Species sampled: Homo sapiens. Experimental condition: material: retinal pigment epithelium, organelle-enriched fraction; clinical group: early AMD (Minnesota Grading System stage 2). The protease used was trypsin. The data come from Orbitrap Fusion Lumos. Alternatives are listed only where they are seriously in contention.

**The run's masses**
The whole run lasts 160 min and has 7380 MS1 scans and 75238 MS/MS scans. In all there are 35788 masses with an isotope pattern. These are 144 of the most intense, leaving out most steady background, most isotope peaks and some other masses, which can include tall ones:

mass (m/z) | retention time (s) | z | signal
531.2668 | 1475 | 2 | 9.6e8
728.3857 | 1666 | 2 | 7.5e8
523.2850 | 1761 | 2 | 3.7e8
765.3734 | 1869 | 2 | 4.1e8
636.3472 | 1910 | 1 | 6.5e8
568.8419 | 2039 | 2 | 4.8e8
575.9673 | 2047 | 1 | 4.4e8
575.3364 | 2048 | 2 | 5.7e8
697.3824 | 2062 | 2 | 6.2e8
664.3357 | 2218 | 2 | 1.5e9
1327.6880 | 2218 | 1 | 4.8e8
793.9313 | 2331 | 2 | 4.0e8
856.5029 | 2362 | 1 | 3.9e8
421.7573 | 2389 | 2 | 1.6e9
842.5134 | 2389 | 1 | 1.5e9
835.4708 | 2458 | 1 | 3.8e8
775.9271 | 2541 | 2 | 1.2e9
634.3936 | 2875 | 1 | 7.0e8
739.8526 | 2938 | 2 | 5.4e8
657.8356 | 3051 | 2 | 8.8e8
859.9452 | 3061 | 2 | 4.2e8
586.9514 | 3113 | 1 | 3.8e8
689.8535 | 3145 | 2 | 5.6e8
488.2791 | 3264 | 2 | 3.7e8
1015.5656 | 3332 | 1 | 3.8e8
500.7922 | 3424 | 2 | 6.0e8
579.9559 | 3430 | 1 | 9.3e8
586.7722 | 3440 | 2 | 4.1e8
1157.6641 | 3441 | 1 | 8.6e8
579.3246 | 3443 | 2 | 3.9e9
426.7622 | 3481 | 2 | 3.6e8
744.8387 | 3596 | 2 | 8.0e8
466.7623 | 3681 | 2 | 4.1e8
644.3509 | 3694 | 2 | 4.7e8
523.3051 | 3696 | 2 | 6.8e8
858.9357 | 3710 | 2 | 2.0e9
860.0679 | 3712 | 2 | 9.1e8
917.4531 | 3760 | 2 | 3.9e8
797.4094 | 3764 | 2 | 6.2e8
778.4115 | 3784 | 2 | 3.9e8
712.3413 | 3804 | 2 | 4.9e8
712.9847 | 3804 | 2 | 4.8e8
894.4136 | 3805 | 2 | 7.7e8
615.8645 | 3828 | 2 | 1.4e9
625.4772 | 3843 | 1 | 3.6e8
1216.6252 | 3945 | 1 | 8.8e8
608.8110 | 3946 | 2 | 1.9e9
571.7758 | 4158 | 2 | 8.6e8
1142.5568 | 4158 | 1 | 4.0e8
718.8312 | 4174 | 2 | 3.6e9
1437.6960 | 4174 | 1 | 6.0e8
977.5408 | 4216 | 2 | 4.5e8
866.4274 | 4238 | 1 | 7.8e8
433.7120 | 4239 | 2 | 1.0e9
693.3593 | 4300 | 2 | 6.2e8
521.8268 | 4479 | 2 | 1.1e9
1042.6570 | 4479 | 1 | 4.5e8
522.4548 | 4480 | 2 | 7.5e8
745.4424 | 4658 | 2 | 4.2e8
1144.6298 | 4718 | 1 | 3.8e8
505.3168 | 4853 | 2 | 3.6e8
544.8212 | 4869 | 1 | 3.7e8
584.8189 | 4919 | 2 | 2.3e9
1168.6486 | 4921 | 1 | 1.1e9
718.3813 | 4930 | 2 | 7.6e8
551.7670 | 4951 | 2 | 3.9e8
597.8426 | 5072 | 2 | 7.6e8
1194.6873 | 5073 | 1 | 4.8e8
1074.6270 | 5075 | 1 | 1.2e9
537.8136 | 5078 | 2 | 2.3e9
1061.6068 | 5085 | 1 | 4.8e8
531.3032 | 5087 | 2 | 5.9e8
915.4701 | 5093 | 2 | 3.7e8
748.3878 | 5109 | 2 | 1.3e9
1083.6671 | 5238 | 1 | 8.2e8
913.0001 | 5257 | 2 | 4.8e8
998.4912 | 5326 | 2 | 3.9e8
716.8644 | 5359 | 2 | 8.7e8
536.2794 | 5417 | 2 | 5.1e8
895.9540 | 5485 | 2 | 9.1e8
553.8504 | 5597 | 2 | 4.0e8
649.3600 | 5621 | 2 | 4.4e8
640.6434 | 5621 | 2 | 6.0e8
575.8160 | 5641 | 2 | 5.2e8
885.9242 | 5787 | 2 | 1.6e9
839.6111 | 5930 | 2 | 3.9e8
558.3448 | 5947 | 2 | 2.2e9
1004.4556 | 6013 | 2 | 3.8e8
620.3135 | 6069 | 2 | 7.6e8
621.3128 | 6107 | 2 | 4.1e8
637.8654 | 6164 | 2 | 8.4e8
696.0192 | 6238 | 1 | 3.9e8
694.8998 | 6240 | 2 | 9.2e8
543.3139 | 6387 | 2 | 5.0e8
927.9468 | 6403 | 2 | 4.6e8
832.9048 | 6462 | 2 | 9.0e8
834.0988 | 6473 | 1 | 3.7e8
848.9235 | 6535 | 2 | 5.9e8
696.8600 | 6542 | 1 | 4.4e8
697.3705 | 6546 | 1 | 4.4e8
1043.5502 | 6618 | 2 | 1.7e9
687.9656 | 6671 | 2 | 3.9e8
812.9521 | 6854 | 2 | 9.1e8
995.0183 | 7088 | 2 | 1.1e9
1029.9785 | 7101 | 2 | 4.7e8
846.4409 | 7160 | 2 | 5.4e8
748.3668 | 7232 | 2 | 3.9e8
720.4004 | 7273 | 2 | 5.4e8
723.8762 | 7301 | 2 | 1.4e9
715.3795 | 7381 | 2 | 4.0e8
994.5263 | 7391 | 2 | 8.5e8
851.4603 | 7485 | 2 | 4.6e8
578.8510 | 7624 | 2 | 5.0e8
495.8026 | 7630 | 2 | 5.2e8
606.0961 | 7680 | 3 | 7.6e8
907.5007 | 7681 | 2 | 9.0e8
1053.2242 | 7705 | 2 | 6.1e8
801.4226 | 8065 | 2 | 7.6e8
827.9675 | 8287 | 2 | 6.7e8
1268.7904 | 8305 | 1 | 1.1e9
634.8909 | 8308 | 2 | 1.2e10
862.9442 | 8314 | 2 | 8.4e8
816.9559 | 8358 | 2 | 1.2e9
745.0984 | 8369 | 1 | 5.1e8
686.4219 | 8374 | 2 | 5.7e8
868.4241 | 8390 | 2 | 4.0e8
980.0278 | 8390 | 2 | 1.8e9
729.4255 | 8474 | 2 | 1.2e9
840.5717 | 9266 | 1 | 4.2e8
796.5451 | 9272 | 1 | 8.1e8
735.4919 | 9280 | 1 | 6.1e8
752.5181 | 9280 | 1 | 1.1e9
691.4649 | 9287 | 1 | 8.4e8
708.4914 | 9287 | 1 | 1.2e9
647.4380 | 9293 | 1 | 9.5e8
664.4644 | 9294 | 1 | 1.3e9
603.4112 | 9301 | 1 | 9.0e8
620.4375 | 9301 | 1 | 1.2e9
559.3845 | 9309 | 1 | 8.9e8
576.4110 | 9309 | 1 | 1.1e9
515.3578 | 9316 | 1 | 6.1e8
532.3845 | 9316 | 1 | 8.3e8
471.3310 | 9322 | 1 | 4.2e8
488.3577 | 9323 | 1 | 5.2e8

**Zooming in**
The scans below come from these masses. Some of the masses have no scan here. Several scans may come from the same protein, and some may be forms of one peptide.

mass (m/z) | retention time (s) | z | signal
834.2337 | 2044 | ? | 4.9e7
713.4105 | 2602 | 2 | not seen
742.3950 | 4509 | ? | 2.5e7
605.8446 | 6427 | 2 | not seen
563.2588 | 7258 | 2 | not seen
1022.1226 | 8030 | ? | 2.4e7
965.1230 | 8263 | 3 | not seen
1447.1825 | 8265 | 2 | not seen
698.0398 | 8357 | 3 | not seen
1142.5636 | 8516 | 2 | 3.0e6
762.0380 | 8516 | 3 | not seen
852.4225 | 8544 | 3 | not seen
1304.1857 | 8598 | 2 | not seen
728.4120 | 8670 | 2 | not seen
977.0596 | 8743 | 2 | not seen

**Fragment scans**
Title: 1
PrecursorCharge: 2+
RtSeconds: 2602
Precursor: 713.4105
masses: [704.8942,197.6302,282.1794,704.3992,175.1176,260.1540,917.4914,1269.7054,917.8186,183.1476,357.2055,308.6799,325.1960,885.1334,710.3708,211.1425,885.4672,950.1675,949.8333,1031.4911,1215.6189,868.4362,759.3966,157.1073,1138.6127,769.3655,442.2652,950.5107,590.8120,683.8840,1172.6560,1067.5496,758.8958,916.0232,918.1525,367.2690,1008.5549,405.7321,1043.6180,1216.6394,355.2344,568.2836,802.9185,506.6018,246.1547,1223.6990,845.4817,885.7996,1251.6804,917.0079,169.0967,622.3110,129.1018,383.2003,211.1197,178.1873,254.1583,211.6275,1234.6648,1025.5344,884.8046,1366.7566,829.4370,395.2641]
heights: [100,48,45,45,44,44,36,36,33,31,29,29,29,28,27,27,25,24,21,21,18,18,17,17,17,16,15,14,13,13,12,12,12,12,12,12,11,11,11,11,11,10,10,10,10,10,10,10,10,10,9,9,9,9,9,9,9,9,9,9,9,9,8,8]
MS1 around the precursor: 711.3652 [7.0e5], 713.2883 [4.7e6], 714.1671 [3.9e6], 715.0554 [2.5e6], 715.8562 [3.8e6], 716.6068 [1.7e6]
Proposed peptides:
1) RPEVVGQTSALLR (0.99)
Source protein: Retinol-binding protein 3 (RBP3, P10745)
Matched peaks: 704.8942: p-17^2, 704.3992: p-18^2, 175.1176: y1, 1269.7054: y12, 157.1073: y1-18, 1138.6127: b11, 1172.6560: y11, 1043.6180: y10, 845.4817: y8, 383.2003: b3, 254.1583: b2, 1234.6648: b12-17, 1025.5344: b10

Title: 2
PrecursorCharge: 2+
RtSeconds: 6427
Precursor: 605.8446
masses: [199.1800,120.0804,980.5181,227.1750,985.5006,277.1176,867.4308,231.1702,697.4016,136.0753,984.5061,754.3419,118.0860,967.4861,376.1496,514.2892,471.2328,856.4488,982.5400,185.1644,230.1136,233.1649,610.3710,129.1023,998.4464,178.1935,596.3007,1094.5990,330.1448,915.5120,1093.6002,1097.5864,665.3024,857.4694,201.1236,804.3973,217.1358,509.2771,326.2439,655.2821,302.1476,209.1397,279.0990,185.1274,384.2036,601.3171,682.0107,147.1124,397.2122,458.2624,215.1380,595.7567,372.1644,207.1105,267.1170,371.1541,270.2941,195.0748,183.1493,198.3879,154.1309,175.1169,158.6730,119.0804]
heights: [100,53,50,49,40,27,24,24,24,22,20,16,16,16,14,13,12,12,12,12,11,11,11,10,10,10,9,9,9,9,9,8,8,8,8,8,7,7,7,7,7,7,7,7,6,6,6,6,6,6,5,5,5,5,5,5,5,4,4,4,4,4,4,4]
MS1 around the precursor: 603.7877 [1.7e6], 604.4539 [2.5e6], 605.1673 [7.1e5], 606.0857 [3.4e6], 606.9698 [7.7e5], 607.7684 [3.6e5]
Proposed peptides:
1) LLVFHSPGELV (0.99)
Source protein: Retinol-binding protein 3 (RBP3, P10745)
Matched peaks: 199.1800: a2, 120.0804: imm. F, 980.5181: b9, 227.1750: b2, 867.4308: y8-18, 231.1702: y2, 697.4016: b6, 984.5061: y9, 118.0860: y1, 514.2892: y5, 471.2328: internal VFHS, 610.3710: b5, 1094.5990: b10 M+1, 1093.6002: b10, 1097.5864: y10, 326.2439: b3, 384.2036: internal VFH, 601.3171: y6, 372.1644: internal FHS, 371.1541: internal SPGE

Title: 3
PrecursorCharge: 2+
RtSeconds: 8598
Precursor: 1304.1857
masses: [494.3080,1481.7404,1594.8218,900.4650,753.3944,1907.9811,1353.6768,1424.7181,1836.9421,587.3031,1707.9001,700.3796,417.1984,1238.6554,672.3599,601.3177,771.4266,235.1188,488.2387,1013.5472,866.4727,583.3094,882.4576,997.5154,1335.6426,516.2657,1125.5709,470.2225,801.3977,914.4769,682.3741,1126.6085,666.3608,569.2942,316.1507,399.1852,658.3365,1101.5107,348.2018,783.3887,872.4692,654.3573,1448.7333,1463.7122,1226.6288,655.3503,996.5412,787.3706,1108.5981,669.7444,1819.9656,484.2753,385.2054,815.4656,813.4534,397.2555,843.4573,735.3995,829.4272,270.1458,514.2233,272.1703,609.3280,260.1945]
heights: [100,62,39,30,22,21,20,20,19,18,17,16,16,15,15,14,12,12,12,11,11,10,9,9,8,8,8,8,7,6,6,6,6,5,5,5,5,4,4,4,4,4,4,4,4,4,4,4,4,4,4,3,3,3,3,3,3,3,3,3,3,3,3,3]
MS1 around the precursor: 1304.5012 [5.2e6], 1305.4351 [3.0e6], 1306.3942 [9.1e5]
Proposed peptides:
1) VTSEVALAEILGADLQMLSGDPHLK (0.99)
Source protein: Retinol-binding protein 3 (RBP3, P10745)
Matched peaks: 494.3080: y4, 1481.7404: y14, 1594.8218: y15, 900.4650: b9, 753.3944: y7, 1907.9811: y18, 1353.6768: y12, 1424.7181: y13, 1836.9421: y17, 587.3031: b6, 1707.9001: y16, 700.3796: b7, 417.1984: b4, 1238.6554: y11, 771.4266: b8, 235.1188: internal PH, 1013.5472: b10, 866.4727: y8, 882.4576: b9-18, 997.5154: y9, 516.2657: b5, 1125.5709: y10, 682.3741: b7-18, 666.3608: y6, 569.2942: b6-18, 316.1507: internal SEV, 399.1852: b4-18, 348.2018: internal PHL, 872.4692: a9, 1463.7122: y14-18, 385.2054: internal ALAE, 397.2555: y3, 270.1458: b3-18, 609.3280: y5, 260.1945: y2

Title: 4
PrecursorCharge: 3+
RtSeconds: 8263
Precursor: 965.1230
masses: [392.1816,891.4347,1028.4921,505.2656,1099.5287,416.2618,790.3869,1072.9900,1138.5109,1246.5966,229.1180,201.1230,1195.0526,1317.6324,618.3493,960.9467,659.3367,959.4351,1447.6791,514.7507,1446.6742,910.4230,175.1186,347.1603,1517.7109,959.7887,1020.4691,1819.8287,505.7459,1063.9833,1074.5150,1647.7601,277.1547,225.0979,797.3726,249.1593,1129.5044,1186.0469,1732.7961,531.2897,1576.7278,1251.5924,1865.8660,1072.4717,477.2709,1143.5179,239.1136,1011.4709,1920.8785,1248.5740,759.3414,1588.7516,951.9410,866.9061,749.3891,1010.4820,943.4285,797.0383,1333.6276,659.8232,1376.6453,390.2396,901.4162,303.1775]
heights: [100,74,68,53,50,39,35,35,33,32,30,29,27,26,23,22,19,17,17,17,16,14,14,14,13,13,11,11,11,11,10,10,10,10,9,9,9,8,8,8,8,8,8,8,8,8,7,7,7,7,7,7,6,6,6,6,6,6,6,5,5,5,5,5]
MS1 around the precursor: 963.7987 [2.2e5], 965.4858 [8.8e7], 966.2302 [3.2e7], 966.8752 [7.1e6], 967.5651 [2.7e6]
Proposed peptides:
1) DLYILMSHTSGSAAEAFAHTMQDLQR (0.99)
Source protein: Retinol-binding protein 3 (RBP3, P10745)
Matched peaks: 392.1816: b3, 891.4347: y7, 1028.4921: y8, 505.2656: b4, 1099.5287: y9, 416.2618: y3, 790.3869: y6, 1072.9900: y20^2, 1138.5109: y21^2, 1246.5966: y10, 229.1180: b2, 201.1230: a2, 1195.0526: y22^2, 1317.6324: y11, 618.3493: b5, 960.9467: y18^2, 1447.6791: b14, 514.7507: y8^2, 1446.6742: y12, 910.4230: y17^2, 175.1186: y1, 1517.7109: y13, 1020.4691: y19-18^2, 1819.8287: y17, 505.7459: y8-18^2, 1063.9833: y20-18^2, 1074.5150: b9, 1647.7601: b16, 277.1547: internal LY, 225.0979: internal SH, 249.1593: internal LY-28, 1129.5044: y21-18^2, 1186.0469: y22-18^2, 1732.7961: y16, 531.2897: y4, 1576.7278: b15, 1251.5924: y23^2, 1865.8660: b18, 477.2709: a4, 239.1136: internal HT, 1011.4709: y8-17, 1920.8785: y18, 1588.7516: y14, 951.9410: y18-18^2, 866.9061: y16^2, 749.3891: b6, 1010.4820: y8-18, 1376.6453: b13, 390.2396: internal LYI, 901.4162: y17-18^2, 303.1775: y2

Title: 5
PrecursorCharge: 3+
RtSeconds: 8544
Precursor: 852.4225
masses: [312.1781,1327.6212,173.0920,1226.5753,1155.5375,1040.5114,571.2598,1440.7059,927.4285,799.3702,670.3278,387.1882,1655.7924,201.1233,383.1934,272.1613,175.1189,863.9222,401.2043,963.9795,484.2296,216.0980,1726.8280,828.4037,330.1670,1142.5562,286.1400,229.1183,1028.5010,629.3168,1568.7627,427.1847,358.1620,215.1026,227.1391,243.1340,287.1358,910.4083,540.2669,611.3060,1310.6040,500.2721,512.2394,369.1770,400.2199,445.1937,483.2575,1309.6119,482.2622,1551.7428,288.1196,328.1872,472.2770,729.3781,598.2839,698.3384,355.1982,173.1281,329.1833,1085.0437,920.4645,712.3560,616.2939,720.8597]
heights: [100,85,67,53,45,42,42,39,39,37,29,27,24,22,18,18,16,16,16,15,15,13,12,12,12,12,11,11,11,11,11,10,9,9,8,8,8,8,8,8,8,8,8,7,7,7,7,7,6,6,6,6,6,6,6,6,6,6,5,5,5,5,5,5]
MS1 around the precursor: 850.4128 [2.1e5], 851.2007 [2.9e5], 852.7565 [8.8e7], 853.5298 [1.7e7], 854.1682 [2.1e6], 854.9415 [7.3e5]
Proposed peptides:
1) TAVDLESLASQLTADLQEVSGDHR (0.99)
Source protein: Retinol-binding protein 3 (RBP3, P10745)
Matched peaks: 312.1781: y2, 1327.6212: y12, 173.0920: b2, 1226.5753: y11, 1155.5375: y10, 1040.5114: y9, 571.2598: y5, 1440.7059: y13, 927.4285: y8, 799.3702: y7, 670.3278: y6, 387.1882: b4, 1655.7924: y15, 201.1233: internal SL, 272.1613: b3, 175.1189: y1, 863.9222: y16^2, 401.2043: internal ESLA, 963.9795: y18^2, 484.2296: y4, 216.0980: internal SQ, 1726.8280: y16, 828.4037: y15^2, 330.1670: internal LES, 1142.5562: y21^2, 286.1400: internal AVD, 229.1183: internal DL, 1028.5010: y19^2, 629.3168: b6, 1568.7627: y14, 358.1620: internal DLE, 215.1026: internal VD, 243.1340: internal LE, 287.1358: internal ASQ, 910.4083: y8-17, 611.3060: b6-18, 1310.6040: y12-17, 500.2721: b5, 369.1770: b4-18, 400.2199: internal LASQ, 445.1937: internal DLES, 1309.6119: y12-18, 482.2622: b5-18, 1551.7428: y14-17, 288.1196: internal TAD, 328.1872: internal VDL, 472.2770: a5, 698.3384: b7-18, 173.1281: internal SL-28, 329.1833: internal SQL, 1085.0437: y20^2, 920.4645: y17^2, 720.8597: y13^2

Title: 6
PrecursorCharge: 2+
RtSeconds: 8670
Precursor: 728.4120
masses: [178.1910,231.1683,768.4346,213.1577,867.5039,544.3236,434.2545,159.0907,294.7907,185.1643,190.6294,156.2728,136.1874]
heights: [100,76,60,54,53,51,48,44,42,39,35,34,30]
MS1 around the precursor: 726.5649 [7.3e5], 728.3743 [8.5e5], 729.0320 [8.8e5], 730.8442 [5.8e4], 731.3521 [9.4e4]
Proposed peptides:
1) LVWQQLVDTAALV (0.80)
2) something else (0.20)
Source protein: Retinol-binding protein 3 (RBP3, P10745), if the peptide is right
Matched peaks: 231.1683: y2, 768.4346: b6, 213.1577: b2, 867.5039: b7, 159.0907: imm. W, 185.1643: a2

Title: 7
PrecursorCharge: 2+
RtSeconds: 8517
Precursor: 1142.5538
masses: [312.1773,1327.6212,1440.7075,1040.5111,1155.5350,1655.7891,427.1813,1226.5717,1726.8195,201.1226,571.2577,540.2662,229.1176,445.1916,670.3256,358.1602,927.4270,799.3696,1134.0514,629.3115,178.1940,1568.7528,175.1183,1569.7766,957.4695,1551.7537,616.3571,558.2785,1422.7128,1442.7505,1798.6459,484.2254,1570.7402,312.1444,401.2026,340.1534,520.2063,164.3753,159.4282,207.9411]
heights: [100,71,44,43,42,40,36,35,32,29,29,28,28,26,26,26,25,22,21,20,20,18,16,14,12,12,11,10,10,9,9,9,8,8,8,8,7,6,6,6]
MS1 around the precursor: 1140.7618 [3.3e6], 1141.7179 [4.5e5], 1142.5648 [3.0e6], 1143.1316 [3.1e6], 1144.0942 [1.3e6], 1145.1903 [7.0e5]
Relative to scan 5, this peptide measures about 271.15 Da lighter. Recurring here: that scan's y9, y10, y11, y12, y13, y14, y15 and y16. Moved by the same mass: that scan's b5 to 229.1176 (b2 here), b6 to 358.1602 (b3 here).
Proposed peptides:
1) DLESLASQLTADLQEVSGDHR (0.99)
Source protein: Retinol-binding protein 3 (RBP3, P10745)
Matched peaks: 312.1773: y2, 1327.6212: y12, 1440.7075: y13, 1040.5111: y9, 1155.5350: y10, 1655.7891: y15, 427.1813: b4-18, 1226.5717: y11, 1726.8195: y16, 201.1226: a2, 571.2577: y5, 540.2662: b5-18, 229.1176: b2, 445.1916: b4, 670.3256: y6, 358.1602: b3, 927.4270: y8, 799.3696: y7, 1134.0514: p-17^2, 629.3115: b6, 1568.7528: y14, 175.1183: y1, 558.2785: b5, 484.2254: y4, 401.2026: internal ESLA, 340.1534: b3-18

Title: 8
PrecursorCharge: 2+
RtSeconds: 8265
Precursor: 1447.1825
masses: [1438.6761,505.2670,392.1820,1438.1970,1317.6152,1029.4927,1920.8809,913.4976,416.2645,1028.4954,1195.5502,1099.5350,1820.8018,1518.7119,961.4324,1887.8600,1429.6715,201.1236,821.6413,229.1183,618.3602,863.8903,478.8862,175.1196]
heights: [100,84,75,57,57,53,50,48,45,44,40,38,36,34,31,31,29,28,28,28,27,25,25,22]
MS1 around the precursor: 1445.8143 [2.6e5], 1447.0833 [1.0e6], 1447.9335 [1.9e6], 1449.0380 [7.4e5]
Same neutral mass as scan 4, at another charge and at about the same time. Recurring here: that scan's b3, b4, b5, y1, y3, y8, y9 and y18.
Proposed peptides:
1) DLYILMSHTSGSAAEAFAHTMQDLQR (0.90)
Source protein: Retinol-binding protein 3 (RBP3, P10745)
Matched peaks: 1438.6761: p-17^2, 505.2670: b4, 392.1820: b3, 1438.1970: p-18^2, 1029.4927: y19^2, 1920.8809: y18, 416.2645: y3, 1028.4954: y8, 1099.5350: y9, 1429.6715: b14-18, 201.1236: a2, 229.1183: b2, 618.3602: b5, 175.1196: y1

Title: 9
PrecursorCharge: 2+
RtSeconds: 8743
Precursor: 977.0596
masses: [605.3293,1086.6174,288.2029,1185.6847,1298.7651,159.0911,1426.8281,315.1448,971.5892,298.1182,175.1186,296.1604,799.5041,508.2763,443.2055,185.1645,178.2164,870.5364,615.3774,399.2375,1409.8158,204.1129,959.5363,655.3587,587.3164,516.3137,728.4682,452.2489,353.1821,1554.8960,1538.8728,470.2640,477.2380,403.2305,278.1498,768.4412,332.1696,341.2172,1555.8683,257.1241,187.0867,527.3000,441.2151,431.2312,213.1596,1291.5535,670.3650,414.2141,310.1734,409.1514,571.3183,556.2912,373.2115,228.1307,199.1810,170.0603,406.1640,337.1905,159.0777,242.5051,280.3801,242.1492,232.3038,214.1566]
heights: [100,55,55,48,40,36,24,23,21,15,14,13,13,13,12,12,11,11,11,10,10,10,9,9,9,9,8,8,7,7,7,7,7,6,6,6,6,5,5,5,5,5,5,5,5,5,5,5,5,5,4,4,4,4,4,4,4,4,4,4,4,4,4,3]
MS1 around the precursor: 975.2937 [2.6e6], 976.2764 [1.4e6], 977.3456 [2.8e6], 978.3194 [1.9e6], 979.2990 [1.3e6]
Proposed peptides:
1) LVWQQLVDTAALVIDLR (0.99)
Source protein: Retinol-binding protein 3 (RBP3, P10745)
Matched peaks: 1086.6174: y10, 288.2029: y2, 1185.6847: y11, 1298.7651: y12, 159.0911: imm. W, 1426.8281: y13, 315.1448: internal WQ, 971.5892: y9, 175.1186: y1, 799.5041: y7, 443.2055: internal WQQ, 185.1645: a2, 870.5364: y8, 615.3774: y5, 399.2375: b3, 655.3587: b5, 516.3137: y4, 728.4682: y6, 1554.8960: y14, 403.2305: y3, 768.4412: b6, 341.2172: internal QLV, 257.1241: internal QQ, 527.3000: b4, 213.1596: b2, 414.2141: internal VWQ, 556.2912: internal WQQL, 242.1492: internal QL, 214.1566: internal QL-28

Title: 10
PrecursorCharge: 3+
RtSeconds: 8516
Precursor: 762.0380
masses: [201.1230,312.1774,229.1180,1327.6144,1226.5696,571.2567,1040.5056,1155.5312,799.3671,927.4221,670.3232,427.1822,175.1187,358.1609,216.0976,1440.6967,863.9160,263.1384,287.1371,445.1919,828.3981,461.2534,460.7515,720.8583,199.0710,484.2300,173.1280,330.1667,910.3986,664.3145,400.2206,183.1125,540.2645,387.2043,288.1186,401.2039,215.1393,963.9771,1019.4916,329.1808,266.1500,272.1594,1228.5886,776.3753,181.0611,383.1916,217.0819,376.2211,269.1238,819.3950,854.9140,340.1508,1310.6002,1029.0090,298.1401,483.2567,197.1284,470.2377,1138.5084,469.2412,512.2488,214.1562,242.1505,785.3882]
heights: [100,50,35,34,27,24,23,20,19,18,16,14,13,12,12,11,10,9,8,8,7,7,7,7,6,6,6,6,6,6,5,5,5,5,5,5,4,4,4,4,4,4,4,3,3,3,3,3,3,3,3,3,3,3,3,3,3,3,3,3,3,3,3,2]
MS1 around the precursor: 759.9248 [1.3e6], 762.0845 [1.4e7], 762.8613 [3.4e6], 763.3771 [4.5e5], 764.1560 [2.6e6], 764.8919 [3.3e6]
Same neutral mass as scan 7, at another charge and at about the same time. Recurring here: that scan's y6, y7, y8, y9, y10, y11, y12 and y13.
Proposed peptides:
1) DLESLASQLTADLQEVSGDHR (0.99)
Source protein: Retinol-binding protein 3 (RBP3, P10745)
Matched peaks: 201.1230: a2, 312.1774: y2, 229.1180: b2, 1327.6144: y12, 1226.5696: y11, 571.2567: y5, 1040.5056: y9, 1155.5312: y10, 799.3671: y7, 927.4221: y8, 670.3232: y6, 427.1822: b4-18, 175.1187: y1, 358.1609: b3, 216.0976: internal SQ, 1440.6967: y13, 863.9160: y16^2, 445.1919: b4, 828.3981: y15^2, 720.8583: y13^2, 199.0710: internal ES-18, 484.2300: y4, 330.1667: a3, 910.3986: y8-17, 664.3145: y12^2, 400.2206: internal LASQ, 540.2645: b5-18, 288.1186: internal TAD, 401.2039: internal ESLA, 215.1393: internal LT, 963.9771: y18^2, 1019.4916: y19-18^2, 329.1808: internal SQL, 272.1594: internal SLA, 776.3753: y14-17^2, 217.0819: internal ES, 819.3950: y15-18^2, 854.9140: y16-18^2, 340.1508: b3-18, 1310.6002: y12-17, 197.1284: internal LT-18, 1138.5084: y10-17, 512.2488: y9-17^2, 214.1562: internal QL-28, 242.1505: internal QL

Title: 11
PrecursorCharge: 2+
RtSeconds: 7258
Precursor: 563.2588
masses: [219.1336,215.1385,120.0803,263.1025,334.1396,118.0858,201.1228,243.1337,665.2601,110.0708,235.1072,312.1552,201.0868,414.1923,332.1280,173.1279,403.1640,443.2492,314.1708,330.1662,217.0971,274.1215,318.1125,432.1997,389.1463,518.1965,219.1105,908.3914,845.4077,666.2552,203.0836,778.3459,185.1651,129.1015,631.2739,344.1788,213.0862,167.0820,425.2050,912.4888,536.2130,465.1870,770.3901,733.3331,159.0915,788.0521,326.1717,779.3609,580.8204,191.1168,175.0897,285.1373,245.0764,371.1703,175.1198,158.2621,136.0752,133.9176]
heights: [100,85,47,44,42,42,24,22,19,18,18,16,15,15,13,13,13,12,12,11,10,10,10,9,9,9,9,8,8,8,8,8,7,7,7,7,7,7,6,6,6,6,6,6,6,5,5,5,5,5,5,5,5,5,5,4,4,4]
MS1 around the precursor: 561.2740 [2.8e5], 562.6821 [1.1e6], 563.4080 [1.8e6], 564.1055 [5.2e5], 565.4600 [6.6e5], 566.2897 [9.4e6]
Proposed peptides:
1) FDAMAELETV (0.99)
Source protein: Retinol-binding protein 3 (RBP3, P10745)
Matched peaks: 219.1336: y2, 215.1385: internal EL-28, 120.0803: imm. F, 263.1025: b2, 334.1396: b3, 118.0858: y1, 201.1228: y2-18, 243.1337: internal EL, 665.2601: b6, 235.1072: a2, 201.0868: internal AE, 332.1280: internal MAE, 403.1640: internal AMAE, 443.2492: y4-18, 314.1708: internal AEL, 330.1662: y3-18, 274.1215: internal AMA, 318.1125: internal DAM, 389.1463: internal DAMA, 845.4077: y8-18, 203.0836: internal AM, 778.3459: b7, 344.1788: internal LET, 536.2130: b5, 465.1870: b4, 326.1717: internal LET-18, 175.0897: internal AM-28

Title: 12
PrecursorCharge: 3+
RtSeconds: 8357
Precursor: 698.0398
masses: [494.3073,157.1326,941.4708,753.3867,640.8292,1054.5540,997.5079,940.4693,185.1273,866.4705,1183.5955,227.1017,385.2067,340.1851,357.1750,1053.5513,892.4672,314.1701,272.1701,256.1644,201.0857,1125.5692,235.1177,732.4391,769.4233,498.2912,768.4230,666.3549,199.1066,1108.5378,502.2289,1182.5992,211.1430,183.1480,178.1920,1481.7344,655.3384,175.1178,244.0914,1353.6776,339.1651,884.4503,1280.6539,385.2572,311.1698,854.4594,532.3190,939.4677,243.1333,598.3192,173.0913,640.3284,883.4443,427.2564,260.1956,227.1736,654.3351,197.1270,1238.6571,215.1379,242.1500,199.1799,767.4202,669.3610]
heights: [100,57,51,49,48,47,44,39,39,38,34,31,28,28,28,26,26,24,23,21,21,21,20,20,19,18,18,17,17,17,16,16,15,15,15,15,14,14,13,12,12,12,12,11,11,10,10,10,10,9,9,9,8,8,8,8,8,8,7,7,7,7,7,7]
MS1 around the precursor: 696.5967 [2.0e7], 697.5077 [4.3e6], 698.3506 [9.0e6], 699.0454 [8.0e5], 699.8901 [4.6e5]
Relative to scan 3, the neutral mass is about 515.26 Da lighter. The peaks in common include that scan's y6, y7, y8, y9, y10, y11, y12 and y14. Shifted by that mass: scan 3's b8 to 256.1644 (b3 here), b9 to 385.2067 (b4 here), b10 to 498.2912 (b5 here).
Proposed peptides:
1) ALAEILGADLQMLSGDPHLK (0.99)
Source protein: Retinol-binding protein 3 (RBP3, P10745)
Matched peaks: 494.3073: y4, 157.1326: a2, 753.3867: y7, 997.5079: y9, 185.1273: b2, 866.4705: y8, 385.2067: b4, 357.1750: internal DLQ, 314.1701: internal LAE, 256.1644: b3, 1125.5692: y10, 498.2912: b5, 666.3549: y6, 1108.5378: y10-17, 1481.7344: y14, 244.0914: internal GAD, 1353.6776: y12, 854.4594: b9, 427.2564: internal LAEI, 260.1956: y2, 1238.6571: y11, 242.1500: internal LGA

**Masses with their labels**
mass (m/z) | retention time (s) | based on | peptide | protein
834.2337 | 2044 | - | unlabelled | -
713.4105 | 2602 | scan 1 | RPEVVGQTSALLR | RBP3
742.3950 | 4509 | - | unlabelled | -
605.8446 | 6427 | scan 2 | LLVFHSPGELV | RBP3
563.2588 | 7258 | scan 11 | FDAMAELETV | RBP3
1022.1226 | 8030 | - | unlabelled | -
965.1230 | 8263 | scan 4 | DLYILMSHTSGSAAEAFAHTMQDLQR | RBP3
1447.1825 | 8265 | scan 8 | DLYILMSHTSGSAAEAFAHTMQDLQR | RBP3
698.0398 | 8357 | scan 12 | ALAEILGADLQMLSGDPHLK | RBP3
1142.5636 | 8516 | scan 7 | DLESLASQLTADLQEVSGDHR | RBP3
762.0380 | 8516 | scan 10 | DLESLASQLTADLQEVSGDHR | RBP3
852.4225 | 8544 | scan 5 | TAVDLESLASQLTADLQEVSGDHR | RBP3
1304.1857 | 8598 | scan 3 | VTSEVALAEILGADLQMLSGDPHLK | RBP3
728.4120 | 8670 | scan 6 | LVWQQLVDTAALV (uncertain) | RBP3, if the peptide is right
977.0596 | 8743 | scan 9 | LVWQQLVDTAALVIDLR | RBP3

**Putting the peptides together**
- Scans 1, 2, 3, 4, 5, 7, 8, 9, 10, 11 and 12: 9 peptides of Retinol-binding protein 3 (RBP3, P10745). These scans cover residues 653-665, 675-709, 748-757, 767-783, 839-864 and 975-999 of its 1247 residues. Scan 6 may belong here too.